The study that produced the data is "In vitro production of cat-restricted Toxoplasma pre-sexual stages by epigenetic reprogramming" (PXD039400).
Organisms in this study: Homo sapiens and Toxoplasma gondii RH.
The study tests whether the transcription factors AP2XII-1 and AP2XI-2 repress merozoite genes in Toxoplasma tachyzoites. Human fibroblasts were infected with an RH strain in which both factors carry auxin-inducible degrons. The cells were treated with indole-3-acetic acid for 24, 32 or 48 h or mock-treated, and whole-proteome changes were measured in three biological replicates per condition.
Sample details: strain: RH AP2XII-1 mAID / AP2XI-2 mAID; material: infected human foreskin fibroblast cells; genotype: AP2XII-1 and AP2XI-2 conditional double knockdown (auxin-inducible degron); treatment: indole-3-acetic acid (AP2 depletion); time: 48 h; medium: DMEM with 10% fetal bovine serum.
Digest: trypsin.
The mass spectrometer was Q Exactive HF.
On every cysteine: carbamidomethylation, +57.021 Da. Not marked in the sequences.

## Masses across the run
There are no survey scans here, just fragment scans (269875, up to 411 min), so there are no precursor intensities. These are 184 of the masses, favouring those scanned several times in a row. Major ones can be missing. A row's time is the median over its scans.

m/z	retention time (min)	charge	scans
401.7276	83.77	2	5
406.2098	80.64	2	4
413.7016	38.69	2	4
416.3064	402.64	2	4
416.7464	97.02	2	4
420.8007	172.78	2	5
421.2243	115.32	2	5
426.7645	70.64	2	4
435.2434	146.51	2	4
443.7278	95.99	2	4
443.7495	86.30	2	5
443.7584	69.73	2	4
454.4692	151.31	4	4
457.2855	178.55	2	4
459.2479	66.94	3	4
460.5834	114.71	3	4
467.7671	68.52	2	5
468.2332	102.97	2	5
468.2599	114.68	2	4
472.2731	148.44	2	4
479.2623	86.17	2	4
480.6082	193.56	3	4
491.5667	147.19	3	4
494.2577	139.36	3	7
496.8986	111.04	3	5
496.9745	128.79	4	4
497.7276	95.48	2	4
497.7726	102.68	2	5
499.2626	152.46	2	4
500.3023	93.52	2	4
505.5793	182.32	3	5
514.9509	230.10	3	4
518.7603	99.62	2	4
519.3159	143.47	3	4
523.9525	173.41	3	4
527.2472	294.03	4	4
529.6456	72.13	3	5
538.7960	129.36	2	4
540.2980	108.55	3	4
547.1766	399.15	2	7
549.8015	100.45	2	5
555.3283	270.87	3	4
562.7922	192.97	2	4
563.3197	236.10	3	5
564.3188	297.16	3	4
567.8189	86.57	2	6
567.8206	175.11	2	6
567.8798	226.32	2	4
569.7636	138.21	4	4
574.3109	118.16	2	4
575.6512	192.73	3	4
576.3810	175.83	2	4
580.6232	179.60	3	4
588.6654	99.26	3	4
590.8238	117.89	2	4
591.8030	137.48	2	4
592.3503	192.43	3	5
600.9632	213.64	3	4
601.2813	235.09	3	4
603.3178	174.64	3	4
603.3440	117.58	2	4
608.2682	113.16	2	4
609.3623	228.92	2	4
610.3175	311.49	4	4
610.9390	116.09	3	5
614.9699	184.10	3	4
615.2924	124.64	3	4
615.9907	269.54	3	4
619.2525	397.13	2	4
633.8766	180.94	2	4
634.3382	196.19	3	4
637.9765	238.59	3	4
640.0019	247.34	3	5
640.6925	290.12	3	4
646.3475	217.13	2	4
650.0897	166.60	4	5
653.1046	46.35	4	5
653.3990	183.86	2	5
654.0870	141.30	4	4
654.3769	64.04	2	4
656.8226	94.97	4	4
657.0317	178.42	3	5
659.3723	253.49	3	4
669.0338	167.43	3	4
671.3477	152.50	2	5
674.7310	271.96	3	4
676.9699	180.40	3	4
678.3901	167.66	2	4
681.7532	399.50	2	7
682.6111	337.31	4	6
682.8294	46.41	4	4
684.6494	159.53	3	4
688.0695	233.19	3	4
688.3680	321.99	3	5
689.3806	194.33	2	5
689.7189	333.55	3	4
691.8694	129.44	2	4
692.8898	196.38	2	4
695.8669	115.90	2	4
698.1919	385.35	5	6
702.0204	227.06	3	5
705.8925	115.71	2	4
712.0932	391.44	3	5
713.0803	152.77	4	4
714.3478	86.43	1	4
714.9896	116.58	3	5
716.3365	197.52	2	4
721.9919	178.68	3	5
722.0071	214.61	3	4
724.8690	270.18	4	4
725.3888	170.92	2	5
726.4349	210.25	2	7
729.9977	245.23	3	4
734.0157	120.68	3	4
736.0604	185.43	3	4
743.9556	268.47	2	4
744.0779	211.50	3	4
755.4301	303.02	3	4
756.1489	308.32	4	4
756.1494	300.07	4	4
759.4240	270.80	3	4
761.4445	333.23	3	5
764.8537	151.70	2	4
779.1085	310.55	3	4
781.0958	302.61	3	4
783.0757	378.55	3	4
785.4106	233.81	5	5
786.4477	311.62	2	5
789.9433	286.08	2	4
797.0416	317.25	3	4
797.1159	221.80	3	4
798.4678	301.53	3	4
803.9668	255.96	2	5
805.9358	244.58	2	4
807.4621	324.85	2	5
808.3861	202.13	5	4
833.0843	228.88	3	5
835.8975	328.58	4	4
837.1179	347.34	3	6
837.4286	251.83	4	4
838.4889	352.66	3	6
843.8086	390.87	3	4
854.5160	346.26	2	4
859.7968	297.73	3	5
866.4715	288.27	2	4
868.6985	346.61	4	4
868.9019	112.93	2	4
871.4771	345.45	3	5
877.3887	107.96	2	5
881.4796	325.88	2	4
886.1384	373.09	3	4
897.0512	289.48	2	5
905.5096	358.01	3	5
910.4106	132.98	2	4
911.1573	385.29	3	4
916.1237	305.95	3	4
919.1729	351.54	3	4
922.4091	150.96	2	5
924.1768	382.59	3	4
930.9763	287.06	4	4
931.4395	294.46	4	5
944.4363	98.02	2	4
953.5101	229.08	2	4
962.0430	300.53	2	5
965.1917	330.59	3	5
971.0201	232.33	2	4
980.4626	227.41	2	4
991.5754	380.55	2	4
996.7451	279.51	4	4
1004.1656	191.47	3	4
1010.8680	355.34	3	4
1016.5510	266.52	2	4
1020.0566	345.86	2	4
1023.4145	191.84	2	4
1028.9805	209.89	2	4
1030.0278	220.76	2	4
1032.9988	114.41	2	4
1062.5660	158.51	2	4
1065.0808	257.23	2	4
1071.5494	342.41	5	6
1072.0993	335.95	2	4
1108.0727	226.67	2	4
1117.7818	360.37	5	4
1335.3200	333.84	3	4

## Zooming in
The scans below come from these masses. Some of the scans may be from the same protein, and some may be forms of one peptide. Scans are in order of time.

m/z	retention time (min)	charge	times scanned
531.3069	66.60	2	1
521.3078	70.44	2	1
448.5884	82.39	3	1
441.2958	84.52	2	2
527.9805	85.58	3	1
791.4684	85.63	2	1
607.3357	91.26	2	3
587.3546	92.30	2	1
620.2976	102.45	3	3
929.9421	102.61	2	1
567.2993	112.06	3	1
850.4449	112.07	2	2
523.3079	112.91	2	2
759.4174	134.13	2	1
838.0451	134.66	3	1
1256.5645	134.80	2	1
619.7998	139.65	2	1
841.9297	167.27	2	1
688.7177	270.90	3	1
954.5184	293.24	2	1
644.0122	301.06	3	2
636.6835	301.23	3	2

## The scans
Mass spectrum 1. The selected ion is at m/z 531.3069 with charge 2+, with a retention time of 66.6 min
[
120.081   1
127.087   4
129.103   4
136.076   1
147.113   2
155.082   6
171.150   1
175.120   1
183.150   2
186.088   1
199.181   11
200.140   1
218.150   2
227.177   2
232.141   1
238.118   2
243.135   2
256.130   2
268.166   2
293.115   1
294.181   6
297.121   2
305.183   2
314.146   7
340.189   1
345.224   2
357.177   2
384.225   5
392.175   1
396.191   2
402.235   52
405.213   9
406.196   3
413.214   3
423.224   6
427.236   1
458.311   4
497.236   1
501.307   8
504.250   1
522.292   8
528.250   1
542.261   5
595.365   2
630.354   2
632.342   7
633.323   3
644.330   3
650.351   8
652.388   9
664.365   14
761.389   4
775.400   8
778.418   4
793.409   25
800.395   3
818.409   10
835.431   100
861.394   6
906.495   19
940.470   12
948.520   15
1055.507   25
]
Sequence: LIGQQVEFK - 0.99
Source protein: Nuclease and tudor domain-containing protein (BN1205_035920, B9PNS2, Toxoplasma gondii)
Assigned peaks:
[
120.081   1 imm. F
127.087   4 unknown
129.103   4 y1-H2O+
136.076   1 unknown
147.113   2 y1+
155.082   6 unknown
171.150   1 unknown
175.120   1 unknown
183.150   2 unknown
186.088   1 int(GQ)
199.181   11 a2+
200.140   1 unknown
218.150   2 unknown
227.177   2 b2+
232.141   1 unknown
238.118   2 unknown
243.135   2 unknown
256.130   2 unknown
268.166   2 unknown
293.115   1 unknown
294.181   6 y2+
297.121   2 unknown
305.183   2 unknown
314.146   7 int(GQQ)
340.189   1 unknown
345.224   2 unknown
357.177   2 int(QVE)
384.225   5 unknown
392.175   1 unknown
396.191   2 unknown
402.235   52 unknown
405.213   9 y3-H2O+
406.196   3 y3-NH3+
413.214   3 int(GQQV)
423.224   6 y3+
427.236   1 unknown
458.311   4 unknown
497.236   1 unknown
501.307   8 unknown
504.250   1 int(QVEF)
522.292   8 y4+
528.250   1 unknown
542.261   5 unknown
595.365   2 unknown
630.354   2 unknown
632.342   7 y5-H2O+
633.323   3 y5-NH3+
644.330   3 unknown
650.351   8 y5+
652.388   9 unknown
664.365   14 unknown
761.389   4 y6-NH3+
775.400   8 unknown
778.418   4 unknown
793.409   25 unknown
800.395   3 unknown
818.409   10 y7-NH3+
835.431   100 y7+
861.394   6 unknown
906.495   19 unknown
940.470   12 unknown
948.520   15 y8+
1055.507   25 unknown
]
Probably co-isolated: GPLEYVPSAK [z=2] - 155.082 [b2+]; 218.150 [y2+]; 268.166 [b3+]; 305.183 [y3+]; 402.235 [y4+]; 501.307 [y5+]; 664.365 [y6+]; 793.409 [y7+]; 906.495 [y8+]

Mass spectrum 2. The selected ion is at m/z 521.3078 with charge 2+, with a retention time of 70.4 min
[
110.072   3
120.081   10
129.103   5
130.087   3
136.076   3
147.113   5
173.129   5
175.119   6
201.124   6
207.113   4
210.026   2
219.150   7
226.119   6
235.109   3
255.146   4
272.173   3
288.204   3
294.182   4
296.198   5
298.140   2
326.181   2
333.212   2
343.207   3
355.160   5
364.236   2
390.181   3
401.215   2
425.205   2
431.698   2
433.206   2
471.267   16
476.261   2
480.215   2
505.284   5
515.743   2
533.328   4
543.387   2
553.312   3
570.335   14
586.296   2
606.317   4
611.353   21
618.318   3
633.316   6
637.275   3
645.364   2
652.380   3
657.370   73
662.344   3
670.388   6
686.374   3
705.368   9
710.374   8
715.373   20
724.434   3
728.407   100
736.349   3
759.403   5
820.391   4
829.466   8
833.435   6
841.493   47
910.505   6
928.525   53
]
Sequence: LSLASVQAPR - 0.99
Source protein: Nuclease and tudor domain-containing protein (BN1205_035920, B9PNS2, Toxoplasma gondii)
Assigned peaks:
[
110.072   3 unknown
120.081   10 unknown
129.103   5 unknown
130.087   3 unknown
136.076   3 unknown
147.113   5 unknown
173.129   5 a2+
175.119   6 y1+
201.124   6 b2+
207.113   4 unknown
210.026   2 unknown
219.150   7 unknown
226.119   6 unknown
235.109   3 unknown
255.146   4 y2-NH3+
272.173   3 y2+
288.204   3 unknown
294.182   4 unknown
296.198   5 b3-H2O+
298.140   2 unknown
326.181   2 y3-NH3+
333.212   2 unknown
343.207   3 y3+
355.160   5 unknown
364.236   2 unknown
390.181   3 unknown
401.215   2 unknown
425.205   2 unknown
431.698   2 unknown
433.206   2 unknown
471.267   16 y4+
476.261   2 unknown
480.215   2 unknown
505.284   5 unknown
515.743   2 unknown
533.328   4 unknown
543.387   2 unknown
553.312   3 y5-NH3+
570.335   14 y5+
586.296   2 unknown
606.317   4 unknown
611.353   21 unknown
618.318   3 unknown
633.316   6 unknown
637.275   3 unknown
645.364   2 unknown
652.380   3 unknown
657.370   73 y6+
662.344   3 unknown
670.388   6 unknown
686.374   3 unknown
705.368   9 unknown
710.374   8 unknown
715.373   20 unknown
724.434   3 unknown
728.407   100 y7+
736.349   3 unknown
759.403   5 unknown
820.391   4 unknown
829.466   8 unknown
833.435   6 unknown
841.493   47 y8+
910.505   6 y9-H2O+
928.525   53 y9+
]

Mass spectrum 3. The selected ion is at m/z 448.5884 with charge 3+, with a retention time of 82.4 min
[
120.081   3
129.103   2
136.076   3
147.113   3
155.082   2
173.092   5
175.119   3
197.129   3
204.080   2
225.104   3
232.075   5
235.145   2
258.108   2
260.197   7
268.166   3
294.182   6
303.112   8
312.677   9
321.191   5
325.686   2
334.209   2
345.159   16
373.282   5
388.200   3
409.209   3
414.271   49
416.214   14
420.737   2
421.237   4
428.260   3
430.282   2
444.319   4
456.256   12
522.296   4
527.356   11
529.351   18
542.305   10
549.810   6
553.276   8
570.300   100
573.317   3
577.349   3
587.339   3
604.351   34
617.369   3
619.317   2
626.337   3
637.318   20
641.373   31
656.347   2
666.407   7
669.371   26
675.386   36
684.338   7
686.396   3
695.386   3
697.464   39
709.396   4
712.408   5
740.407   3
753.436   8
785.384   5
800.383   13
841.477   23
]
Sequence: LRGENVACALLK - 0.99
Source protein: Nuclease and tudor domain-containing protein (BN1205_035920, B9PNS2, Toxoplasma gondii)
Assigned peaks:
[
120.081   3 unknown
129.103   2 y1-H2O+
136.076   3 unknown
147.113   3 y1+
155.082   2 unknown
173.092   5 unknown
175.119   3 unknown
197.129   3 unknown
204.080   2 unknown
225.104   3 unknown
232.075   5 unknown
235.145   2 unknown
258.108   2 unknown
260.197   7 y2+
268.166   3 unknown
294.182   6 unknown
303.112   8 int(ACA)
312.677   9 unknown
321.191   5 unknown
325.686   2 unknown
334.209   2 unknown
345.159   16 int(CAL)
373.282   5 y3+
388.200   3 unknown
409.209   3 unknown
414.271   49 unknown
416.214   14 unknown
420.737   2 unknown
421.237   4 unknown
428.260   3 a4+
430.282   2 unknown
444.319   4 y4+
456.256   12 b4+
522.296   4 unknown
527.356   11 unknown
529.351   18 unknown
542.305   10 a5+
549.810   6 unknown
553.276   8 b5-NH3+
570.300   100 b5+
573.317   3 unknown
577.349   3 unknown
587.339   3 unknown
604.351   34 y5+
617.369   3 unknown
619.317   2 unknown
626.337   3 unknown
637.318   20 unknown
641.373   31 a6+
656.347   2 unknown
666.407   7 unknown
669.371   26 b6+
675.386   36 y6+
684.338   7 unknown
686.396   3 unknown
695.386   3 unknown
697.464   39 unknown
709.396   4 unknown
712.408   5 a7+
740.407   3 b7+
753.436   8 unknown
785.384   5 unknown
800.383   13 unknown
841.477   23 unknown
]
Probably co-isolated: AEGIIPGIK [z=2] - 258.108 [b3+]; 414.271 [y4+]; 527.356 [y5+]; 697.464 [y7+]

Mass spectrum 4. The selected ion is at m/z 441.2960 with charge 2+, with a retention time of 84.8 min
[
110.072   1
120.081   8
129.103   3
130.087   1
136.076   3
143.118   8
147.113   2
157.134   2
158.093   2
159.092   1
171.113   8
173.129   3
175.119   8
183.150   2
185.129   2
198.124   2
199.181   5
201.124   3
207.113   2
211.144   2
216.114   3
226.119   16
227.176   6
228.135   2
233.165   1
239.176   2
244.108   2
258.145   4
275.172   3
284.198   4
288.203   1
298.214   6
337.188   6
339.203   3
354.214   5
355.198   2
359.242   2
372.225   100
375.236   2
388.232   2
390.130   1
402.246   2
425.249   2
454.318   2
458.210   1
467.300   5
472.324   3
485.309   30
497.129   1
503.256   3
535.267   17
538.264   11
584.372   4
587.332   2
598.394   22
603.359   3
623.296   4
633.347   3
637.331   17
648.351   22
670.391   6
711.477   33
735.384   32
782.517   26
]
Sequence: VALLLPQK - 0.99
Source protein: Nuclease and tudor domain-containing protein (BN1205_035920, B9PNS2, Toxoplasma gondii)
Assigned peaks:
[
110.072   1 unknown
120.081   8 unknown
129.103   3 y1-H2O+
130.087   1 y1-NH3+
136.076   3 unknown
143.118   8 a2+
147.113   2 y1+
157.134   2 int(AL-CO)
158.093   2 unknown
159.092   1 unknown
171.113   8 b2+
173.129   3 unknown
175.119   8 unknown
183.150   2 int(LP-CO)
185.129   2 int(AL)
198.124   2 int(PQ-CO)
199.181   5 int(LL-CO)
201.124   3 unknown
207.113   2 unknown
211.144   2 int(LP)
216.114   3 unknown
226.119   16 int(PQ)
227.176   6 int(LL)
228.135   2 unknown
233.165   1 unknown
239.176   2 unknown
244.108   2 unknown
258.145   4 y2-NH3+
275.172   3 y2+
284.198   4 b3+
288.203   1 unknown
298.214   6 int(ALL)
337.188   6 unknown
339.203   3 int(LPQ)
354.214   5 y3-H2O+
355.198   2 y3-NH3+
359.242   2 unknown
372.225   100 y3+
375.236   2 unknown
388.232   2 unknown
390.130   1 unknown
402.246   2 unknown
425.249   2 unknown
454.318   2 unknown
458.210   1 unknown
467.300   5 y4-H2O+
472.324   3 unknown
485.309   30 y4+
497.129   1 unknown
503.256   3 unknown
535.267   17 unknown
538.264   11 unknown
584.372   4 unknown
587.332   2 unknown
598.394   22 y5+
603.359   3 unknown
623.296   4 unknown
633.347   3 unknown
637.331   17 unknown
648.351   22 unknown
670.391   6 unknown
711.477   33 y6+
735.384   32 unknown
782.517   26 y7+
]

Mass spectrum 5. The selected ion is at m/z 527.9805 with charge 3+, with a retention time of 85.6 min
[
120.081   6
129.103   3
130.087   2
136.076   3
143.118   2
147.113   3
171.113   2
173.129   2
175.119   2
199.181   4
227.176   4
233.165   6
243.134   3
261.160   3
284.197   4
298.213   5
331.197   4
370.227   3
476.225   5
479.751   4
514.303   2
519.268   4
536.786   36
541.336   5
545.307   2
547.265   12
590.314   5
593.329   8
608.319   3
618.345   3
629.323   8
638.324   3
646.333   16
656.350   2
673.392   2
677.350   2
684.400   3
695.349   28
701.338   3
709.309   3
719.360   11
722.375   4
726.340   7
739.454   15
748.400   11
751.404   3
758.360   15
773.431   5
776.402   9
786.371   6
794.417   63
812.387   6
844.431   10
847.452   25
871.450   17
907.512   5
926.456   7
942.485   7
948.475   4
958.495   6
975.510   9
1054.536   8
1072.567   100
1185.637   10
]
Compared with scan 4, this peptide measures about 700.34 Da heavier. The peaks in common include that scan's b2+, b3+ and y1+. Shifted by that mass: scan 4's y2+ to 975.510 (y8+ here), y3+ to 1072.567 (y9+ here), y4+ to 1185.637 (y10+ here).
Sequence: VALLLPQKENESLK - 0.99
Source protein: Nuclease and tudor domain-containing protein (BN1205_035920, B9PNS2, Toxoplasma gondii)
Assigned peaks:
[
120.081   6 unknown
129.103   3 y1-H2O+
130.087   2 y1-NH3+
136.076   3 unknown
143.118   2 a2+
147.113   3 y1+
171.113   2 b2+
173.129   2 unknown
175.119   2 unknown
199.181   4 int(LL-CO)
227.176   4 int(LL)
233.165   6 unknown
243.134   3 unknown
261.160   3 unknown
284.197   4 b3+
298.213   5 int(ALL)
331.197   4 unknown
370.227   3 unknown
476.225   5 unknown
479.751   4 y8-NH3++
514.303   2 unknown
519.268   4 unknown
536.786   36 y9++
541.336   5 unknown
545.307   2 unknown
547.265   12 unknown
590.314   5 y5+
593.329   8 y10++
608.319   3 unknown
618.345   3 unknown
629.323   8 unknown
638.324   3 unknown
646.333   16 unknown
656.350   2 unknown
673.392   2 unknown
677.350   2 unknown
684.400   3 unknown
695.349   28 unknown
701.338   3 unknown
709.309   3 unknown
719.360   11 y6+
722.375   4 unknown
726.340   7 int(PQKENE)
739.454   15 unknown
748.400   11 unknown
751.404   3 unknown
758.360   15 unknown
773.431   5 unknown
776.402   9 unknown
786.371   6 unknown
794.417   63 unknown
812.387   6 unknown
844.431   10 unknown
847.452   25 y7+
871.450   17 unknown
907.512   5 unknown
926.456   7 unknown
942.485   7 unknown
948.475   4 unknown
958.495   6 y8-NH3+
975.510   9 y8+
1054.536   8 unknown
1072.567   100 y9+
1185.637   10 y10+
]

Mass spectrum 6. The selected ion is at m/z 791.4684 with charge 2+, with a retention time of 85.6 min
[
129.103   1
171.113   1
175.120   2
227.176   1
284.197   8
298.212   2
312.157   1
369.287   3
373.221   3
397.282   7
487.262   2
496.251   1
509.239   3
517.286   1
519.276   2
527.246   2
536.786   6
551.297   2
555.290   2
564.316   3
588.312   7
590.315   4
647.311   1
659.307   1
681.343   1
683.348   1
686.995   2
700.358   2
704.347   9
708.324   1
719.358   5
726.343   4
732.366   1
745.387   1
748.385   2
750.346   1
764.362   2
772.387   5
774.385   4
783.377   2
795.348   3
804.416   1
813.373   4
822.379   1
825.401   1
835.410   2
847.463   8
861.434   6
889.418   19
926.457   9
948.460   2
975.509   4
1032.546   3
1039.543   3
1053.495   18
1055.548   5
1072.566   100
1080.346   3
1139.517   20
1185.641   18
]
The same neutral mass as scan 5, in a different charge state and at about the same time. Recurring here: scan 5's b2+, b3+, y5+, y6+, y8+, y9+, y9++ and y10+.
Sequence: VALLLPQKENESLK - 0.99
Source protein: Nuclease and tudor domain-containing protein (BN1205_035920, B9PNS2, Toxoplasma gondii)
Assigned peaks:
[
129.103   1 y1-H2O+
171.113   1 b2+
175.120   2 unknown
227.176   1 int(LL)
284.197   8 b3+
298.212   2 int(ALL)
312.157   1 unknown
369.287   3 a4+
373.221   3 unknown
397.282   7 b4+
487.262   2 unknown
496.251   1 unknown
509.239   3 unknown
517.286   1 unknown
519.276   2 unknown
527.246   2 unknown
536.786   6 y9++
551.297   2 unknown
555.290   2 unknown
564.316   3 unknown
588.312   7 unknown
590.315   4 y5+
647.311   1 unknown
659.307   1 unknown
681.343   1 unknown
683.348   1 unknown
686.995   2 unknown
700.358   2 unknown
704.347   9 unknown
708.324   1 unknown
719.358   5 y6+
726.343   4 int(PQKENE)
732.366   1 unknown
745.387   1 unknown
748.385   2 unknown
750.346   1 unknown
764.362   2 unknown
772.387   5 unknown
774.385   4 unknown
783.377   2 unknown
795.348   3 unknown
804.416   1 unknown
813.373   4 unknown
822.379   1 unknown
825.401   1 unknown
835.410   2 unknown
847.463   8 unknown
861.434   6 unknown
889.418   19 unknown
926.457   9 unknown
948.460   2 unknown
975.509   4 y8+
1032.546   3 unknown
1039.543   3 unknown
1053.495   18 unknown
1055.548   5 y9-NH3+
1072.566   100 y9+
1080.346   3 unknown
1139.517   20 unknown
1185.641   18 y10+
]

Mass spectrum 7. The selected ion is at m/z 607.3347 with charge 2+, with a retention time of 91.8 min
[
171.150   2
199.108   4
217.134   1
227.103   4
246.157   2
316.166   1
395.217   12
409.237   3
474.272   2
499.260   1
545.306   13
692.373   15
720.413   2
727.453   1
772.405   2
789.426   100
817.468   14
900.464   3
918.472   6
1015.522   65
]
Sequence: VVPEPFAVEAR - 0.99
Source protein: Nuclease and tudor domain-containing protein (BN1205_035920, B9PNS2, Toxoplasma gondii)
Assigned peaks:
[
171.150   2 a2+
199.108   4 int(PE-CO)
217.134   1 unknown
227.103   4 int(PE)
246.157   2 y2+
316.166   1 int(PFA)
395.217   12 y7++
409.237   3 unknown
474.272   2 y4+
499.260   1 y9-H2O++
545.306   13 y5+
692.373   15 y6+
720.413   2 unknown
727.453   1 unknown
772.405   2 y7-NH3+
789.426   100 y7+
817.468   14 unknown
900.464   3 y8-H2O+
918.472   6 y8+
1015.522   65 y9+
]

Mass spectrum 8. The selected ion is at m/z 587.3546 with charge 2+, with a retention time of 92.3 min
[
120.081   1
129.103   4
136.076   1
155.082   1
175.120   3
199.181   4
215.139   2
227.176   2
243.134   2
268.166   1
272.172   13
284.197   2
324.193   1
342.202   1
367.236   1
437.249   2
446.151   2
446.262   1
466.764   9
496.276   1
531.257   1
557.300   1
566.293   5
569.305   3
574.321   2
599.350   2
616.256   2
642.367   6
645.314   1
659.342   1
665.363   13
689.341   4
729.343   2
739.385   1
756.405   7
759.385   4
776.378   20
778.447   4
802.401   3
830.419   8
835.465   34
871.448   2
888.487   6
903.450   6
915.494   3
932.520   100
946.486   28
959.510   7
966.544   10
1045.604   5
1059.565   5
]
Sequence: KLPGIVEYVR - 0.99
Source protein: Nuclease and tudor domain-containing protein (BN1205_035920, B9PNS2, Toxoplasma gondii)
Assigned peaks:
[
120.081   1 unknown
129.103   4 unknown
136.076   1 imm. Y
155.082   1 int(PG)
175.120   3 y1+
199.181   4 unknown
215.139   2 unknown
227.176   2 unknown
243.134   2 unknown
268.166   1 int(LPG)
272.172   13 unknown
284.197   2 unknown
324.193   1 int(IVE-H2O)
342.202   1 int(IVE)
367.236   1 int(PGIV)
437.249   2 y3+
446.151   2 unknown
446.262   1 unknown
466.764   9 y8++
496.276   1 int(PGIVE)
531.257   1 unknown
557.300   1 unknown
566.293   5 y4+
569.305   3 unknown
574.321   2 unknown
599.350   2 unknown
616.256   2 unknown
642.367   6 unknown
645.314   1 unknown
659.342   1 int(PGIVEY)
665.363   13 y5+
689.341   4 unknown
729.343   2 unknown
739.385   1 unknown
756.405   7 unknown
759.385   4 unknown
776.378   20 unknown
778.447   4 y6+
802.401   3 unknown
830.419   8 unknown
835.465   34 y7+
871.448   2 unknown
888.487   6 unknown
903.450   6 unknown
915.494   3 y8-NH3+
932.520   100 y8+
946.486   28 unknown
959.510   7 unknown
966.544   10 unknown
1045.604   5 y9+
1059.565   5 unknown
]

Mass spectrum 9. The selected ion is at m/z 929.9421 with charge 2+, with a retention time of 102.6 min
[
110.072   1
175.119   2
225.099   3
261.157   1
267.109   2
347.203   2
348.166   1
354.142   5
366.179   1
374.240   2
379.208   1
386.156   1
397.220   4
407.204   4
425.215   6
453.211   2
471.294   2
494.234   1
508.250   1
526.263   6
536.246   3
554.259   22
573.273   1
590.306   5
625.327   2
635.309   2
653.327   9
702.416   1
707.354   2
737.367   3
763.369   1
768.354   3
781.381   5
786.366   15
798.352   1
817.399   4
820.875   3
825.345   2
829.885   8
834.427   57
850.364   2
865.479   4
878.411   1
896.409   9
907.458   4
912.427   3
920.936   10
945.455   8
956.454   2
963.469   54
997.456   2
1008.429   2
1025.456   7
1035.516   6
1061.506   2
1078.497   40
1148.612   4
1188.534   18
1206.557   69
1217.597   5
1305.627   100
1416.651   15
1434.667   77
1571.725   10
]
Sequence: SLSHEVQDEPFGWTAR - 0.99
Source protein: Nuclease and tudor domain-containing protein (BN1205_035920, B9PNS2, Toxoplasma gondii)
Assigned peaks:
[
110.072   1 imm. H
175.119   2 y1+
225.099   3 int(SH)
261.157   1 unknown
267.109   2 int(HE)
347.203   2 y3+
348.166   1 int(HEV-H2O)
354.142   5 int(SHE)
366.179   1 int(HEV)
374.240   2 unknown
379.208   1 unknown
386.156   1 unknown
397.220   4 a4+
407.204   4 b4-H2O+
425.215   6 b4+
453.211   2 int(SHEV)
471.294   2 unknown
494.234   1 int(HEVQ)
508.250   1 unknown
526.263   6 a5+
536.246   3 b5-H2O+
554.259   22 b5+
573.273   1 y5-NH3+
590.306   5 y5+
625.327   2 a6+
635.309   2 b6-H2O+
653.327   9 b6+
702.416   1 unknown
707.354   2 unknown
737.367   3 y6+
763.369   1 b7-H2O+
768.354   3 unknown
781.381   5 b7+
786.366   15 y13++
798.352   1 unknown
817.399   4 y7-NH3+
820.875   3 y14-H2O++
825.345   2 unknown
829.885   8 y14++
834.427   57 y7+
850.364   2 unknown
865.479   4 unknown
878.411   1 unknown
896.409   9 b8+
907.458   4 unknown
912.427   3 unknown
920.936   10 precursor-H2O++
945.455   8 y8-H2O+
956.454   2 unknown
963.469   54 y8+
997.456   2 a9+
1008.429   2 b9-NH3+
1025.456   7 b9+
1035.516   6 unknown
1061.506   2 unknown
1078.497   40 y9+
1148.612   4 unknown
1188.534   18 y10-H2O+
1206.557   69 y10+
1217.597   5 unknown
1305.627   100 y11+
1416.651   15 y12-H2O+
1434.667   77 y12+
1571.725   10 y13+
]

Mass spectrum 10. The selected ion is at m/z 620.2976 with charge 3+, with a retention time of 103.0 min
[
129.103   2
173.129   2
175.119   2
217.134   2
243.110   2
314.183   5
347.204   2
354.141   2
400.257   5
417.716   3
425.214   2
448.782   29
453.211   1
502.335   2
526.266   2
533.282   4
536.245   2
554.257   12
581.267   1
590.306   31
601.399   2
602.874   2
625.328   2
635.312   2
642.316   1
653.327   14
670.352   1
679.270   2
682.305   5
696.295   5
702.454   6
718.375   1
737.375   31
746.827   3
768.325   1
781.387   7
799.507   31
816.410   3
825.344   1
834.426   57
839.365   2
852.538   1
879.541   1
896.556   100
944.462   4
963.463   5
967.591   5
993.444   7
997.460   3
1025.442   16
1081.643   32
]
The same neutral mass as scan 9, in a different charge state and at about the same time. Recurring here: scan 9's b7+, b9+, y1+, y3+, y5+, y6+, y7+ and y8+.
Sequence: SLSHEVQDEPFGWTAR - 0.99
Source protein: Nuclease and tudor domain-containing protein (BN1205_035920, B9PNS2, Toxoplasma gondii)
Assigned peaks:
[
129.103   2 unknown
173.129   2 a2+
175.119   2 y1+
217.134   2 unknown
243.110   2 unknown
314.183   5 unknown
347.204   2 y3+
354.141   2 int(SHE)
400.257   5 unknown
417.716   3 y7++
425.214   2 b4+
448.782   29 unknown
453.211   1 int(SHEV)
502.335   2 unknown
526.266   2 a5+
533.282   4 y4+
536.245   2 b5-H2O+
554.257   12 b5+
581.267   1 unknown
590.306   31 y5+
601.399   2 unknown
602.874   2 unknown
625.328   2 a6+
635.312   2 b6-H2O+
642.316   1 unknown
653.327   14 b6+
670.352   1 unknown
679.270   2 unknown
682.305   5 unknown
696.295   5 unknown
702.454   6 unknown
718.375   1 unknown
737.375   31 y6+
746.827   3 unknown
768.325   1 unknown
781.387   7 b7+
799.507   31 unknown
816.410   3 y7-H2O+
825.344   1 unknown
834.426   57 y7+
839.365   2 unknown
852.538   1 unknown
879.541   1 unknown
896.556   100 unknown
944.462   4 unknown
963.463   5 y8+
967.591   5 unknown
993.444   7 unknown
997.460   3 a9+
1025.442   16 b9+
1081.643   32 unknown
]
Probably co-isolated: GVGGAPPTVTLLR [z=2] - 502.335 [y4+]; 702.454 [y6+]; 799.507 [y7+]; 896.556 [y8+]; 967.591 [y9+]; 1081.643 [y11+]

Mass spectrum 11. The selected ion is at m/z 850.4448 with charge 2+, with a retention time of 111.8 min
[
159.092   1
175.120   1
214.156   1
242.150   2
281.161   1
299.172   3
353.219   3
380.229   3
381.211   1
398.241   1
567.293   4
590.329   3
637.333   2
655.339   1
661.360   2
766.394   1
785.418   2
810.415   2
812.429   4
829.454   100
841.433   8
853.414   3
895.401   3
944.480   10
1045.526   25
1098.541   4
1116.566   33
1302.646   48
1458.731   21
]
Sequence: QLGVWATDPAAGSGTIR - 0.99
Source protein: Nuclease and tudor domain-containing protein (BN1205_035920, B9PNS2, Toxoplasma gondii)
Assigned peaks:
[
159.092   1 imm. W
175.120   1 y1+
214.156   1 a2+
242.150   2 b2+
281.161   1 b3-H2O+
299.172   3 b3+
353.219   3 unknown
380.229   3 b4-H2O+
381.211   1 b4-NH3+
398.241   1 b4+
567.293   4 b5-NH3+
590.329   3 y6+
637.333   2 unknown
655.339   1 unknown
661.360   2 y7+
766.394   1 unknown
785.418   2 unknown
810.415   2 unknown
812.429   4 y9-NH3+
829.454   100 y9+
841.433   8 precursor-H2O++
853.414   3 b8-H2O+
895.401   3 unknown
944.480   10 y10+
1045.526   25 y11+
1098.541   4 unknown
1116.566   33 y12+
1302.646   48 y13+
1458.731   21 y15+
]

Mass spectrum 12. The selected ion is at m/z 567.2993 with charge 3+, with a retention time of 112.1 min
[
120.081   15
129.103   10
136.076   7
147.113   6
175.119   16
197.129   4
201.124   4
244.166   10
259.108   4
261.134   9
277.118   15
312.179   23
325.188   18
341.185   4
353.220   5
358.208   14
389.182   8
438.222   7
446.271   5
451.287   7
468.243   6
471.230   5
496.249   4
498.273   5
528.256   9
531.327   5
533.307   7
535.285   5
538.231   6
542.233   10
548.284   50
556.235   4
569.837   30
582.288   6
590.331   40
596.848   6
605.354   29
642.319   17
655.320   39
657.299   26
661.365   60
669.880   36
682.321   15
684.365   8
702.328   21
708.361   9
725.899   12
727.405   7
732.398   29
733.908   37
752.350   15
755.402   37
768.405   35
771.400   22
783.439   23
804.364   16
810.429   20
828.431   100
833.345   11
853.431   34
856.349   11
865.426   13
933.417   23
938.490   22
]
The same neutral mass as scan 11, in a different charge state and at about the same time. The peaks in common include that scan's y1+, y6+ and y7+.
Sequence: QLGVWATDPAAGSGTIR - 0.90
Source protein: Nuclease and tudor domain-containing protein (BN1205_035920, B9PNS2, Toxoplasma gondii)
Assigned peaks:
[
120.081   15 unknown
129.103   10 unknown
136.076   7 unknown
147.113   6 unknown
175.119   16 y1+
197.129   4 unknown
201.124   4 unknown
244.166   10 unknown
259.108   4 unknown
261.134   9 unknown
277.118   15 unknown
312.179   23 unknown
325.188   18 unknown
341.185   4 unknown
353.220   5 unknown
358.208   14 unknown
389.182   8 unknown
438.222   7 unknown
446.271   5 y4+
451.287   7 unknown
468.243   6 unknown
471.230   5 unknown
496.249   4 unknown
498.273   5 unknown
528.256   9 unknown
531.327   5 unknown
533.307   7 y5+
535.285   5 unknown
538.231   6 unknown
542.233   10 unknown
548.284   50 unknown
556.235   4 unknown
569.837   30 unknown
582.288   6 unknown
590.331   40 y6+
596.848   6 unknown
605.354   29 unknown
642.319   17 unknown
655.320   39 unknown
657.299   26 unknown
661.365   60 y7+
669.880   36 unknown
682.321   15 unknown
684.365   8 unknown
702.328   21 unknown
708.361   9 unknown
725.899   12 unknown
727.405   7 unknown
732.398   29 y8+
733.908   37 unknown
752.350   15 unknown
755.402   37 unknown
768.405   35 unknown
771.400   22 unknown
783.439   23 unknown
804.364   16 unknown
810.429   20 unknown
828.431   100 unknown
833.345   11 unknown
853.431   34 b8-H2O+
856.349   11 unknown
865.426   13 unknown
933.417   23 unknown
938.490   22 unknown
]

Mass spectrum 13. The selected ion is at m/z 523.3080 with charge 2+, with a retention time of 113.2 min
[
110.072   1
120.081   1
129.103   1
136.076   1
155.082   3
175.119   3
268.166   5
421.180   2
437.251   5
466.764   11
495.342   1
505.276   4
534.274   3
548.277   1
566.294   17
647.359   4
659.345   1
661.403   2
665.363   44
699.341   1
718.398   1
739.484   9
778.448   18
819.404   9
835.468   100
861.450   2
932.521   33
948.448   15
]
Compared with scan 8, the neutral mass is about 128.09 Da lighter. Recurring here: that scan's y1+, y3+, y4+, y5+, y6+, y7+, y8+ and y8++.
Sequence: LPGIVEYVR - 0.99
Source protein: Nuclease and tudor domain-containing protein (BN1205_035920, B9PNS2, Toxoplasma gondii)
Assigned peaks:
[
110.072   1 unknown
120.081   1 unknown
129.103   1 unknown
136.076   1 imm. Y
155.082   3 int(PG)
175.119   3 y1+
268.166   5 b3+
421.180   2 unknown
437.251   5 y3+
466.764   11 y8++
495.342   1 unknown
505.276   4 unknown
534.274   3 unknown
548.277   1 unknown
566.294   17 y4+
647.359   4 unknown
659.345   1 int(PGIVEY)
661.403   2 unknown
665.363   44 y5+
699.341   1 unknown
718.398   1 unknown
739.484   9 unknown
778.448   18 y6+
819.404   9 unknown
835.468   100 y7+
861.450   2 unknown
932.521   33 y8+
948.448   15 unknown
]

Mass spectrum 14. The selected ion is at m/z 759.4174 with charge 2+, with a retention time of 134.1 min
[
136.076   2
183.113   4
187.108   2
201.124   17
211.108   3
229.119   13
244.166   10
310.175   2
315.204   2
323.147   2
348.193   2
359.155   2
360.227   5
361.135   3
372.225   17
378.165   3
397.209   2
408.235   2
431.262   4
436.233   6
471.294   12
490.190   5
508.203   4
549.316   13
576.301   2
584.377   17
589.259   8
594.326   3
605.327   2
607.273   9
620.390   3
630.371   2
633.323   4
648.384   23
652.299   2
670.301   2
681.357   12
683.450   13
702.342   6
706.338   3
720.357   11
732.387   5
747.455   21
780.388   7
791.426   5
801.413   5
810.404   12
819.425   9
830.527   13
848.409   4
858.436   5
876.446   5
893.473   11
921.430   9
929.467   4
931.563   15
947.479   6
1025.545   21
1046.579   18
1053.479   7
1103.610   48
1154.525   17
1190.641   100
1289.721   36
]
Sequence: EVVSGDTFVLVGAPK - 0.99
Source protein: Nuclease and tudor domain-containing protein (BN1205_035920, B9PNS2, Toxoplasma gondii)
Assigned peaks:
[
136.076   2 unknown
183.113   4 unknown
187.108   2 int(VS)
201.124   17 a2+
211.108   3 b2-H2O+
229.119   13 b2+
244.166   10 y2+
310.175   2 b3-H2O+
315.204   2 y3+
323.147   2 unknown
348.193   2 int(TFV)
359.155   2 int(VSGD)
360.227   5 unknown
361.135   3 int(SGDT)
372.225   17 y4+
378.165   3 unknown
397.209   2 b4-H2O+
408.235   2 unknown
431.262   4 unknown
436.233   6 unknown
471.294   12 y5+
490.190   5 unknown
508.203   4 unknown
549.316   13 unknown
576.301   2 unknown
584.377   17 y6+
589.259   8 unknown
594.326   3 unknown
605.327   2 unknown
607.273   9 unknown
620.390   3 unknown
630.371   2 unknown
633.323   4 unknown
648.384   23 unknown
652.299   2 unknown
670.301   2 b7-H2O+
681.357   12 unknown
683.450   13 y7+
702.342   6 unknown
706.338   3 unknown
720.357   11 unknown
732.387   5 unknown
747.455   21 unknown
780.388   7 unknown
791.426   5 unknown
801.413   5 unknown
810.404   12 unknown
819.425   9 unknown
830.527   13 unknown
848.409   4 unknown
858.436   5 unknown
876.446   5 unknown
893.473   11 unknown
921.430   9 unknown
929.467   4 unknown
931.563   15 y9+
947.479   6 unknown
1025.545   21 unknown
1046.579   18 y10+
1053.479   7 unknown
1103.610   48 y11+
1154.525   17 unknown
1190.641   100 y12+
1289.721   36 y13+
]
Probably co-isolated: GAHGIIVVYDVTDQESYANVK [z=3] - 323.147 [b4+]; 360.227 [y3+]; 431.262 [y4+]; 436.233 [b5+]; 549.316 [b6+]; 594.326 [y5+]; 648.384 [b7+]; 681.357 [y6+]; 747.455 [b8+]; 810.404 [y7+]; 1025.545 [b10+]

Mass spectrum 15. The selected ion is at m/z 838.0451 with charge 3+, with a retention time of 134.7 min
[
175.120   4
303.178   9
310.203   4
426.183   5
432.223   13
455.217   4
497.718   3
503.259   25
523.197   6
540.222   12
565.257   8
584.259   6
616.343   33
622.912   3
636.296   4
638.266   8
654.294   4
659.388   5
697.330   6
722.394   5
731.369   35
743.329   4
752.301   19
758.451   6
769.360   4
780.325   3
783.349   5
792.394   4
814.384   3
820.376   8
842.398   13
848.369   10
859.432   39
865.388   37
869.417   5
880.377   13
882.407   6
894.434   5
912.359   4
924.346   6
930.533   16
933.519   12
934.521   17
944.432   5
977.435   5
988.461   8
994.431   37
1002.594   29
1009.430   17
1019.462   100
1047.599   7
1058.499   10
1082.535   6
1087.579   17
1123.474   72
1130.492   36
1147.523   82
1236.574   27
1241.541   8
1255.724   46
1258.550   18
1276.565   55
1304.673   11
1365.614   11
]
Sequence: NPPCAPDIEELEQCQDLAEQR - 0.98
Source protein: Nuclease and tudor domain-containing protein (BN1205_035920, B9PNS2, Toxoplasma gondii)
Assigned peaks:
[
175.120   4 y1+
303.178   9 y2+
310.203   4 unknown
426.183   5 int(PPCA)
432.223   13 y3+
455.217   4 int(PDIE)
497.718   3 unknown
503.259   25 y4+
523.197   6 b5-NH3+
540.222   12 b5+
565.257   8 y9-H2O++
584.259   6 int(PDIEE)
616.343   33 y5+
622.912   3 unknown
636.296   4 unknown
638.266   8 int(PPCAPD)
654.294   4 int(PCAPDI)
659.388   5 unknown
697.330   6 unknown
722.394   5 unknown
731.369   35 y6+
743.329   4 unknown
752.301   19 b7+
758.451   6 unknown
769.360   4 unknown
780.325   3 unknown
783.349   5 unknown
792.394   4 unknown
814.384   3 unknown
820.376   8 unknown
842.398   13 y7-NH3+
848.369   10 b8-NH3+
859.432   39 y7+
865.388   37 b8+
869.417   5 unknown
880.377   13 unknown
882.407   6 unknown
894.434   5 unknown
912.359   4 unknown
924.346   6 unknown
930.533   16 unknown
933.519   12 unknown
934.521   17 unknown
944.432   5 unknown
977.435   5 unknown
988.461   8 unknown
994.431   37 b9+
1002.594   29 unknown
1009.430   17 unknown
1019.462   100 y8+
1047.599   7 unknown
1058.499   10 unknown
1082.535   6 unknown
1087.579   17 unknown
1123.474   72 b10+
1130.492   36 y9-NH3+
1147.523   82 y9+
1236.574   27 b11+
1241.541   8 unknown
1255.724   46 unknown
1258.550   18 y10-H2O+
1276.565   55 y10+
1304.673   11 unknown
1365.614   11 b12+
]

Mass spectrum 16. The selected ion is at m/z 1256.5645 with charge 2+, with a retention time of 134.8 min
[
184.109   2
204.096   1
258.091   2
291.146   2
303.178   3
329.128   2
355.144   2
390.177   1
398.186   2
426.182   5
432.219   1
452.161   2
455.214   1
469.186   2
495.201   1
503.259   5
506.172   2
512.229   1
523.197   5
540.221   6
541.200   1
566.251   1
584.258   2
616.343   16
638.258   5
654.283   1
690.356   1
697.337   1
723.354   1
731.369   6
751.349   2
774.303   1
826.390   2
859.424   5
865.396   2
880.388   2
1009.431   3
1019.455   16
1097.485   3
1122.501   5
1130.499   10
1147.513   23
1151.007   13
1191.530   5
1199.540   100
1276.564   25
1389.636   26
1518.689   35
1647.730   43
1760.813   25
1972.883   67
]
The same neutral mass as scan 15, at another charge and at about the same time. The peaks in common include scan 15's y3+, y4+, y5+, y6+, y7+, y8+, y9+ and y10+.
Sequence: NPPCAPDIEELEQCQDLAEQR - 0.99
Source protein: Nuclease and tudor domain-containing protein (BN1205_035920, B9PNS2, Toxoplasma gondii)
Assigned peaks:
[
184.109   2 a2+
204.096   1 unknown
258.091   2 int(PC)
291.146   2 b3-H2O+
303.178   3 y2+
329.128   2 int(PCA)
355.144   2 int(PPC)
390.177   1 unknown
398.186   2 unknown
426.182   5 int(PPCA)
432.219   1 y3+
452.161   2 b4-NH3+
455.214   1 int(PDIE)
469.186   2 b4+
495.201   1 unknown
503.259   5 y4+
506.172   2 unknown
512.229   1 a5+
523.197   5 b5-NH3+
540.221   6 b5+
541.200   1 unknown
566.251   1 unknown
584.258   2 int(PDIEE)
616.343   16 y5+
638.258   5 int(PPCAPD)
654.283   1 unknown
690.356   1 unknown
697.337   1 int(PDIEEL)
723.354   1 unknown
731.369   6 y6+
751.349   2 unknown
774.303   1 unknown
826.390   2 unknown
859.424   5 y7+
865.396   2 b8+
880.388   2 unknown
1009.431   3 unknown
1019.455   16 y8+
1097.485   3 unknown
1122.501   5 unknown
1130.499   10 y9-NH3+
1147.513   23 y9+
1151.007   13 y19++
1191.530   5 unknown
1199.540   100 y20++
1276.564   25 y10+
1389.636   26 y11+
1518.689   35 y12+
1647.730   43 y13+
1760.813   25 y14+
1972.883   67 y16+
]

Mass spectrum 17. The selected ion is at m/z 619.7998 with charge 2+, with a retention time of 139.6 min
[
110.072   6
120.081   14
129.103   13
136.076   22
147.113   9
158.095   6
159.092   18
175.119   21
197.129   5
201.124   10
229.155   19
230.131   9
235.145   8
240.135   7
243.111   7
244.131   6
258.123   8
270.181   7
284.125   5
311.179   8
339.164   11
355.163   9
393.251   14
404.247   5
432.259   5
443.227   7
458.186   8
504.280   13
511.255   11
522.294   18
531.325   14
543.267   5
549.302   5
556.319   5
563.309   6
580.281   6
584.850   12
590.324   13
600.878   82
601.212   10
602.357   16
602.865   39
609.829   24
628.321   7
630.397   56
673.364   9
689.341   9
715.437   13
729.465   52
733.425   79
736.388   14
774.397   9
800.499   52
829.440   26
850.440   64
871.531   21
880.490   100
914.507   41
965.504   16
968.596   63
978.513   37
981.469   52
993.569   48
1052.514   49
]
Sequence: WAMNDVEFVK - 0.99
Source protein: Nuclease and tudor domain-containing protein (BN1205_035920, B9PNS2, Toxoplasma gondii)
Assigned peaks:
[
110.072   6 unknown
120.081   14 imm. F
129.103   13 y1-H2O+
136.076   22 unknown
147.113   9 y1+
158.095   6 unknown
159.092   18 imm. W
175.119   21 unknown
197.129   5 unknown
201.124   10 unknown
229.155   19 y2-NH3+
230.131   9 a2+
235.145   8 unknown
240.135   7 unknown
243.111   7 unknown
244.131   6 unknown
258.123   8 b2+
270.181   7 unknown
284.125   5 unknown
311.179   8 y5++
339.164   11 unknown
355.163   9 unknown
393.251   14 y3+
404.247   5 unknown
432.259   5 unknown
443.227   7 unknown
458.186   8 int(NDVE)
504.280   13 y4-H2O+
511.255   11 unknown
522.294   18 y4+
531.325   14 unknown
543.267   5 unknown
549.302   5 unknown
556.319   5 unknown
563.309   6 unknown
580.281   6 unknown
584.850   12 unknown
590.324   13 unknown
600.878   82 unknown
601.212   10 b5-NH3+
602.357   16 unknown
602.865   39 unknown
609.829   24 unknown
628.321   7 unknown
630.397   56 unknown
673.364   9 unknown
689.341   9 unknown
715.437   13 unknown
729.465   52 unknown
733.425   79 unknown
736.388   14 y6+
774.397   9 unknown
800.499   52 unknown
829.440   26 unknown
850.440   64 y7+
871.531   21 unknown
880.490   100 unknown
914.507   41 unknown
965.504   16 unknown
968.596   63 unknown
978.513   37 unknown
981.469   52 y8+
993.569   48 unknown
1052.514   49 y9+
]

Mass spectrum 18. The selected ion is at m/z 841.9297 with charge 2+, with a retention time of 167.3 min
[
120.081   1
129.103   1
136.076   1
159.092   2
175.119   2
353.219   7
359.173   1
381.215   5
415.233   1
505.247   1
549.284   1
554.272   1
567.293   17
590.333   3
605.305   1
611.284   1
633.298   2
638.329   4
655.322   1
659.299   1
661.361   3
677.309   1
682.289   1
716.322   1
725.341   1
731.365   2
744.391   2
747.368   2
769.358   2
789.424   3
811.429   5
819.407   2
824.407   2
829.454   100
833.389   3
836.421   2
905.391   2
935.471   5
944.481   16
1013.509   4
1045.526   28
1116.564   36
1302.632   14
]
Relative to scan 11, the neutral mass is about 17.03 Da lighter. The peaks in common include scan 11's y1+, y6+, y7+, y9+, y10+, y11+, y12+ and y13+. Shifted by that mass: that scan's b4+ to 381.215.
Sequence: [Gln->pyro-Glu]-QLGVWATDPAAGSGTIR - 0.99
Source protein: Nuclease and tudor domain-containing protein (BN1205_035920, B9PNS2, Toxoplasma gondii)
Assigned peaks:
[
120.081   1 unknown
129.103   1 unknown
136.076   1 unknown
159.092   2 imm. W
175.119   2 y1+
353.219   7 a4+
359.173   1 int(WAT)
381.215   5 b4+
415.233   1 y9++
505.247   1 unknown
549.284   1 b5-H2O+
554.272   1 unknown
567.293   17 b5+
590.333   3 y6+
605.305   1 unknown
611.284   1 unknown
633.298   2 unknown
638.329   4 b6+
655.322   1 unknown
659.299   1 unknown
661.361   3 y7+
677.309   1 unknown
682.289   1 unknown
716.322   1 unknown
725.341   1 unknown
731.365   2 unknown
744.391   2 unknown
747.368   2 unknown
769.358   2 unknown
789.424   3 unknown
811.429   5 unknown
819.407   2 unknown
824.407   2 unknown
829.454   100 y9+
833.389   3 unknown
836.421   2 unknown
905.391   2 unknown
935.471   5 unknown
944.481   16 y10+
1013.509   4 unknown
1045.526   28 y11+
1116.564   36 y12+
1302.632   14 y13+
]

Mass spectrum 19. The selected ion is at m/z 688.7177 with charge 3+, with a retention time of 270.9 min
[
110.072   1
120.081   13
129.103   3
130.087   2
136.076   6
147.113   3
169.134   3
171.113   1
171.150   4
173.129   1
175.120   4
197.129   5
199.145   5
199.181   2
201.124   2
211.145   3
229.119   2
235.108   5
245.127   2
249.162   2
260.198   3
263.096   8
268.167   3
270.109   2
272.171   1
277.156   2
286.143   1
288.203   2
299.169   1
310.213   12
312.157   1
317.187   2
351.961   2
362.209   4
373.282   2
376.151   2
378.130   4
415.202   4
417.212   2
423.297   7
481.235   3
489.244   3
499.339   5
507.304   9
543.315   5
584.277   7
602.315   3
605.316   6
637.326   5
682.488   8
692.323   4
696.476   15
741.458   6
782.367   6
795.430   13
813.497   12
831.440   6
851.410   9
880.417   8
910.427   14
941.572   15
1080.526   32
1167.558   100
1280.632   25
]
Sequence: VVYLPVLLSGIQCDGFKR - 0.99
Source protein: Nuclease and tudor domain-containing protein (BN1205_035920, B9PNS2, Toxoplasma gondii)
Assigned peaks:
[
110.072   1 unknown
120.081   13 imm. F
129.103   3 unknown
130.087   2 unknown
136.076   6 imm. Y
147.113   3 unknown
169.134   3 int(PV-CO)
171.113   1 int(GI)
171.150   4 a2+
173.129   1 int(LS-CO)
175.120   4 y1+
197.129   5 int(PV)
199.145   5 b2+
199.181   2 unknown
201.124   2 int(LS)
211.145   3 int(LP)
229.119   2 unknown
235.108   5 unknown
245.127   2 unknown
249.162   2 int(YL-CO)
260.198   3 unknown
263.096   8 unknown
268.167   3 unknown
270.109   2 unknown
272.171   1 unknown
277.156   2 int(YL)
286.143   1 unknown
288.203   2 unknown
299.169   1 unknown
310.213   12 int(LPV)
312.157   1 unknown
317.187   2 unknown
351.961   2 unknown
362.209   4 b3+
373.282   2 unknown
376.151   2 unknown
378.130   4 unknown
415.202   4 unknown
417.212   2 unknown
423.297   7 int(LPVL)
481.235   3 unknown
489.244   3 unknown
499.339   5 unknown
507.304   9 y4+
543.315   5 unknown
584.277   7 y10++
602.315   3 unknown
605.316   6 y5-NH3+
637.326   5 unknown
682.488   8 unknown
692.323   4 unknown
696.476   15 unknown
741.458   6 unknown
782.367   6 y6+
795.430   13 y14++
813.497   12 unknown
831.440   6 unknown
851.410   9 unknown
880.417   8 unknown
910.427   14 y7+
941.572   15 unknown
1080.526   32 y9+
1167.558   100 y10+
1280.632   25 y11+
]

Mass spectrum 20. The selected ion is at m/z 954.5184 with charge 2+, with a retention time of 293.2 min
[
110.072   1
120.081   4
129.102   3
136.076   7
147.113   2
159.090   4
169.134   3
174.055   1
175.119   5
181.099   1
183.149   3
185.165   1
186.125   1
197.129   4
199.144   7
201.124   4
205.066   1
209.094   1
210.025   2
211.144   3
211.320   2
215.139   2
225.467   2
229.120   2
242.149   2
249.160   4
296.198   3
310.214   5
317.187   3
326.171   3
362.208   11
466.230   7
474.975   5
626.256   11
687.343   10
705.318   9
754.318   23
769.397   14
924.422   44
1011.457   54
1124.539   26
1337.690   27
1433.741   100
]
Relative to scan 19, this peptide measures about 156.11 Da lighter. Shared peaks include scan 19's b2+ and b3+. Shifted by that mass: that scan's y6+ to 626.256 (y5+ here), y7+ to 754.318 (y6+ here), y9+ to 924.422 (y8+ here), y10+ to 1011.457 (y9+ here), y11+ to 1124.539 (y10+ here).
Sequence: VVYLPVLLSGIQCDGFK - 0.99
Source protein: Nuclease and tudor domain-containing protein (BN1205_035920, B9PNS2, Toxoplasma gondii)
Assigned peaks:
[
110.072   1 unknown
120.081   4 imm. F
129.102   3 y1-H2O+
136.076   7 imm. Y
147.113   2 y1+
159.090   4 unknown
169.134   3 int(PV-CO)
174.055   1 unknown
175.119   5 unknown
181.099   1 unknown
183.149   3 int(LP-CO)
185.165   1 unknown
186.125   1 unknown
197.129   4 int(PV)
199.144   7 b2+
201.124   4 int(LS)
205.066   1 unknown
209.094   1 unknown
210.025   2 unknown
211.144   3 int(LP)
211.320   2 unknown
215.139   2 unknown
225.467   2 unknown
229.120   2 unknown
242.149   2 int(IQ)
249.160   4 unknown
296.198   3 unknown
310.214   5 int(LPV)
317.187   3 unknown
326.171   3 unknown
362.208   11 b3+
466.230   7 y4+
474.975   5 unknown
626.256   11 y5+
687.343   10 unknown
705.318   9 unknown
754.318   23 y6+
769.397   14 unknown
924.422   44 y8+
1011.457   54 y9+
1124.539   26 y10+
1337.690   27 unknown
1433.741   100 y13+
]

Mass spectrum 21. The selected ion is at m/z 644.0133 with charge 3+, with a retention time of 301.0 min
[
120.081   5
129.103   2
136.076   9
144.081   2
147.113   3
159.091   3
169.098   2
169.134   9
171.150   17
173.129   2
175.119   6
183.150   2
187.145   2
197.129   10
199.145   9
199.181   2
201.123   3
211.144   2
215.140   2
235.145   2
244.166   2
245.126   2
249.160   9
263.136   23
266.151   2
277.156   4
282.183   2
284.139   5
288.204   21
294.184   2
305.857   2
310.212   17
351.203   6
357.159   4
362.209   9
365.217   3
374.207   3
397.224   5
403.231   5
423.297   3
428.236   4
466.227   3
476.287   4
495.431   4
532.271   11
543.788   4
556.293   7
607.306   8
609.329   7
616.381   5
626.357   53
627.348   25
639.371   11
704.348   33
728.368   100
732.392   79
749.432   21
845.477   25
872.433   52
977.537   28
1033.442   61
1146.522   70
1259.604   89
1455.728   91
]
Relative to scan 20, the neutral mass is about 22.00 Da heavier. The peaks in common include that scan's b2+, b3+ and y1+. Moved by the same mass: scan 20's y9+ to 1033.442, y10+ to 1146.522, y13+ to 1455.728.
Sequence: VVYLPVLLSGIQCDGFK and a sodium ion in place of a proton (+21.982 Da), position not fixed by the fragments - 0.90
Source protein: Nuclease and tudor domain-containing protein (BN1205_035920, B9PNS2, Toxoplasma gondii)
Assigned peaks:
[
120.081   5 imm. F
129.103   2 y1-H2O+
136.076   9 imm. Y
144.081   2 unknown
147.113   3 y1+
159.091   3 unknown
169.098   2 unknown
169.134   9 int(PV-CO)
171.150   17 a2+
173.129   2 int(LS-CO)
175.119   6 unknown
183.150   2 int(LP-CO)
187.145   2 unknown
197.129   10 int(PV)
199.145   9 b2+
199.181   2 unknown
201.123   3 int(LS)
211.144   2 int(LP)
215.140   2 unknown
235.145   2 unknown
244.166   2 unknown
245.126   2 unknown
249.160   9 unknown
263.136   23 unknown
266.151   2 unknown
277.156   4 y2-NH3+
282.183   2 unknown
284.139   5 unknown
288.204   21 unknown
294.184   2 y2+
305.857   2 unknown
310.212   17 int(LPV)
351.203   6 y3+
357.159   4 unknown
362.209   9 b3+
365.217   3 unknown
374.207   3 int(YLP)
397.224   5 unknown
403.231   5 unknown
423.297   3 int(LPVL)
428.236   4 unknown
466.227   3 unknown
476.287   4 unknown
495.431   4 unknown
532.271   11 unknown
543.788   4 unknown
556.293   7 unknown
607.306   8 unknown
609.329   7 unknown
616.381   5 unknown
626.357   53 unknown
627.348   25 unknown
639.371   11 unknown
704.348   33 unknown
728.368   100 y13++
732.392   79 unknown
749.432   21 unknown
845.477   25 unknown
872.433   52 unknown
977.537   28 unknown
1033.442   61 y9+
1146.522   70 y10+
1259.604   89 y11+
1455.728   91 y13+
]

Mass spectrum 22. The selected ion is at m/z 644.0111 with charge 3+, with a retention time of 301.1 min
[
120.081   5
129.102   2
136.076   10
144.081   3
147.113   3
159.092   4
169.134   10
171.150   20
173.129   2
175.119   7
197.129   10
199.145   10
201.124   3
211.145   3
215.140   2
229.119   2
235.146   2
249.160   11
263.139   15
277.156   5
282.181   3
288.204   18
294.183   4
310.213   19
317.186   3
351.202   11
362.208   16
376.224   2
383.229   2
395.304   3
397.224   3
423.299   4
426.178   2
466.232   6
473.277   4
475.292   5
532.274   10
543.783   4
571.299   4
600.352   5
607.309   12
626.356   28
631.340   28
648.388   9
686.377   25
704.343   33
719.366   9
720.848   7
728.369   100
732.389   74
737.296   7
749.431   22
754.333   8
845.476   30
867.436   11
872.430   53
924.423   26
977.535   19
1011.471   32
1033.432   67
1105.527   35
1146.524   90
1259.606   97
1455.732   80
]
Same neutral mass and time as scan 21, whose b3+, y2+, y3+, y9+, y10+, y11+, y13+ and y13++ are here too. So this is probably the same peptide, although on its own this scan gives no match.
Sequence: no confident match

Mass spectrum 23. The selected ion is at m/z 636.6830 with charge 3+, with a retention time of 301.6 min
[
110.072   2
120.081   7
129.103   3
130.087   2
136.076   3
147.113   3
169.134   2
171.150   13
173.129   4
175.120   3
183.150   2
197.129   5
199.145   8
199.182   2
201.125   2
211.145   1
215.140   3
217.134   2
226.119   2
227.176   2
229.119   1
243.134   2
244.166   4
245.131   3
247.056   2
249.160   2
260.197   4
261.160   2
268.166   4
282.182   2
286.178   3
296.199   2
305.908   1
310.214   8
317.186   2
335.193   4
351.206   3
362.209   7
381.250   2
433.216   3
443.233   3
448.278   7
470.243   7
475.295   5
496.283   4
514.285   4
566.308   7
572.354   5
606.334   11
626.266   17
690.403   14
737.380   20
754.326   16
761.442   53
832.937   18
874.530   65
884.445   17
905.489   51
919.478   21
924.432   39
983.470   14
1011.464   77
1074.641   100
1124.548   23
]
The same neutral mass as scan 20, in a different charge state, but 8 min later. Shared peaks include that scan's b2+, b3+, y1+, y5+, y6+, y8+, y9+ and y10+.
Sequence: VVYLPVLLSGIQCDGFK - 0.99
Source protein: Nuclease and tudor domain-containing protein (BN1205_035920, B9PNS2, Toxoplasma gondii)
Assigned peaks:
[
110.072   2 unknown
120.081   7 imm. F
129.103   3 y1-H2O+
130.087   2 y1-NH3+
136.076   3 imm. Y
147.113   3 y1+
169.134   2 unknown
171.150   13 a2+
173.129   4 unknown
175.120   3 unknown
183.150   2 unknown
197.129   5 unknown
199.145   8 b2+
199.182   2 unknown
201.125   2 unknown
211.145   1 unknown
215.140   3 unknown
217.134   2 unknown
226.119   2 unknown
227.176   2 unknown
229.119   1 unknown
243.134   2 unknown
244.166   4 unknown
245.131   3 unknown
247.056   2 unknown
249.160   2 unknown
260.197   4 unknown
261.160   2 unknown
268.166   4 unknown
282.182   2 unknown
286.178   3 unknown
296.199   2 unknown
305.908   1 unknown
310.214   8 int(LPV)
317.186   2 unknown
335.193   4 unknown
351.206   3 y3+
362.209   7 b3+
381.250   2 unknown
433.216   3 unknown
443.233   3 unknown
448.278   7 unknown
470.243   7 unknown
475.295   5 b4+
496.283   4 unknown
514.285   4 unknown
566.308   7 unknown
572.354   5 b5+
606.334   11 unknown
626.266   17 y5+
690.403   14 unknown
737.380   20 unknown
754.326   16 y6+
761.442   53 unknown
832.937   18 unknown
874.530   65 unknown
884.445   17 unknown
905.489   51 unknown
919.478   21 unknown
924.432   39 y8+
983.470   14 unknown
1011.464   77 y9+
1074.641   100 unknown
1124.548   23 y10+
]
Probably co-isolated: VVSIIAELLSTK [z=2] - 286.178 [b3+]; 335.193 [y3+]; 448.278 [y4+]; 761.442 [y7+]; 874.530 [y8+]

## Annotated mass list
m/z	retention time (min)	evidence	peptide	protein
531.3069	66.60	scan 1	LIGQQVEFK	Nuclease and tudor domain-containing protein (B9PNS2)
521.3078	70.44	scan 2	LSLASVQAPR	Nuclease and tudor domain-containing protein (B9PNS2)
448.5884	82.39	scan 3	LRGENVACALLK	Nuclease and tudor domain-containing protein (B9PNS2)
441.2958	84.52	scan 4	VALLLPQK	Nuclease and tudor domain-containing protein (B9PNS2)
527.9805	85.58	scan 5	VALLLPQKENESLK	Nuclease and tudor domain-containing protein (B9PNS2)
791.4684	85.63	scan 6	VALLLPQKENESLK	Nuclease and tudor domain-containing protein (B9PNS2)
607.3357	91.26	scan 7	VVPEPFAVEAR	Nuclease and tudor domain-containing protein (B9PNS2)
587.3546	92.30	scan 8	KLPGIVEYVR	Nuclease and tudor domain-containing protein (B9PNS2)
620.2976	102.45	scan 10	SLSHEVQDEPFGWTAR	Nuclease and tudor domain-containing protein (B9PNS2)
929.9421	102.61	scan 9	SLSHEVQDEPFGWTAR	Nuclease and tudor domain-containing protein (B9PNS2)
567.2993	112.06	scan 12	QLGVWATDPAAGSGTIR	Nuclease and tudor domain-containing protein (B9PNS2)
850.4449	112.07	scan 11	QLGVWATDPAAGSGTIR	Nuclease and tudor domain-containing protein (B9PNS2)
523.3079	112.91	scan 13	LPGIVEYVR	Nuclease and tudor domain-containing protein (B9PNS2)
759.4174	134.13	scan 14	EVVSGDTFVLVGAPK	Nuclease and tudor domain-containing protein (B9PNS2)
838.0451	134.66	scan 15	NPPCAPDIEELEQCQDLAEQR	Nuclease and tudor domain-containing protein (B9PNS2)
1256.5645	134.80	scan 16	NPPCAPDIEELEQCQDLAEQR	Nuclease and tudor domain-containing protein (B9PNS2)
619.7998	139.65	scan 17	WAMNDVEFVK	Nuclease and tudor domain-containing protein (B9PNS2)
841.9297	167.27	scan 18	[Gln->pyro-Glu]-QLGVWATDPAAGSGTIR	Nuclease and tudor domain-containing protein (B9PNS2)
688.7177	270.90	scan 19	VVYLPVLLSGIQCDGFKR	Nuclease and tudor domain-containing protein (B9PNS2)
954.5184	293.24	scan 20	VVYLPVLLSGIQCDGFK	Nuclease and tudor domain-containing protein (B9PNS2)
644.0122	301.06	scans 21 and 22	VVYLPVLLSGIQCDGFK, carrying a sodium ion in place of a proton (+21.982 Da) at an undetermined site	Nuclease and tudor domain-containing protein (B9PNS2)
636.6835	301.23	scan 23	VVYLPVLLSGIQCDGFK	Nuclease and tudor domain-containing protein (B9PNS2)

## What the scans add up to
- Scans 1, 2, 3, 4, 5, 6, 7, 8, 9, 10, 11, 12, 13, 14, 15, 16, 17, 18, 19, 20, 21 and 23: 15 peptides of Nuclease and tudor domain-containing protein (BN1205_035920, B9PNS2, Toxoplasma gondii). These scans cover residues 10-24, 33-42, 47-62, 69-77, 92-103, 114-151, 155-164, 174-183, 190-221 and 232-242 of its 941 residues.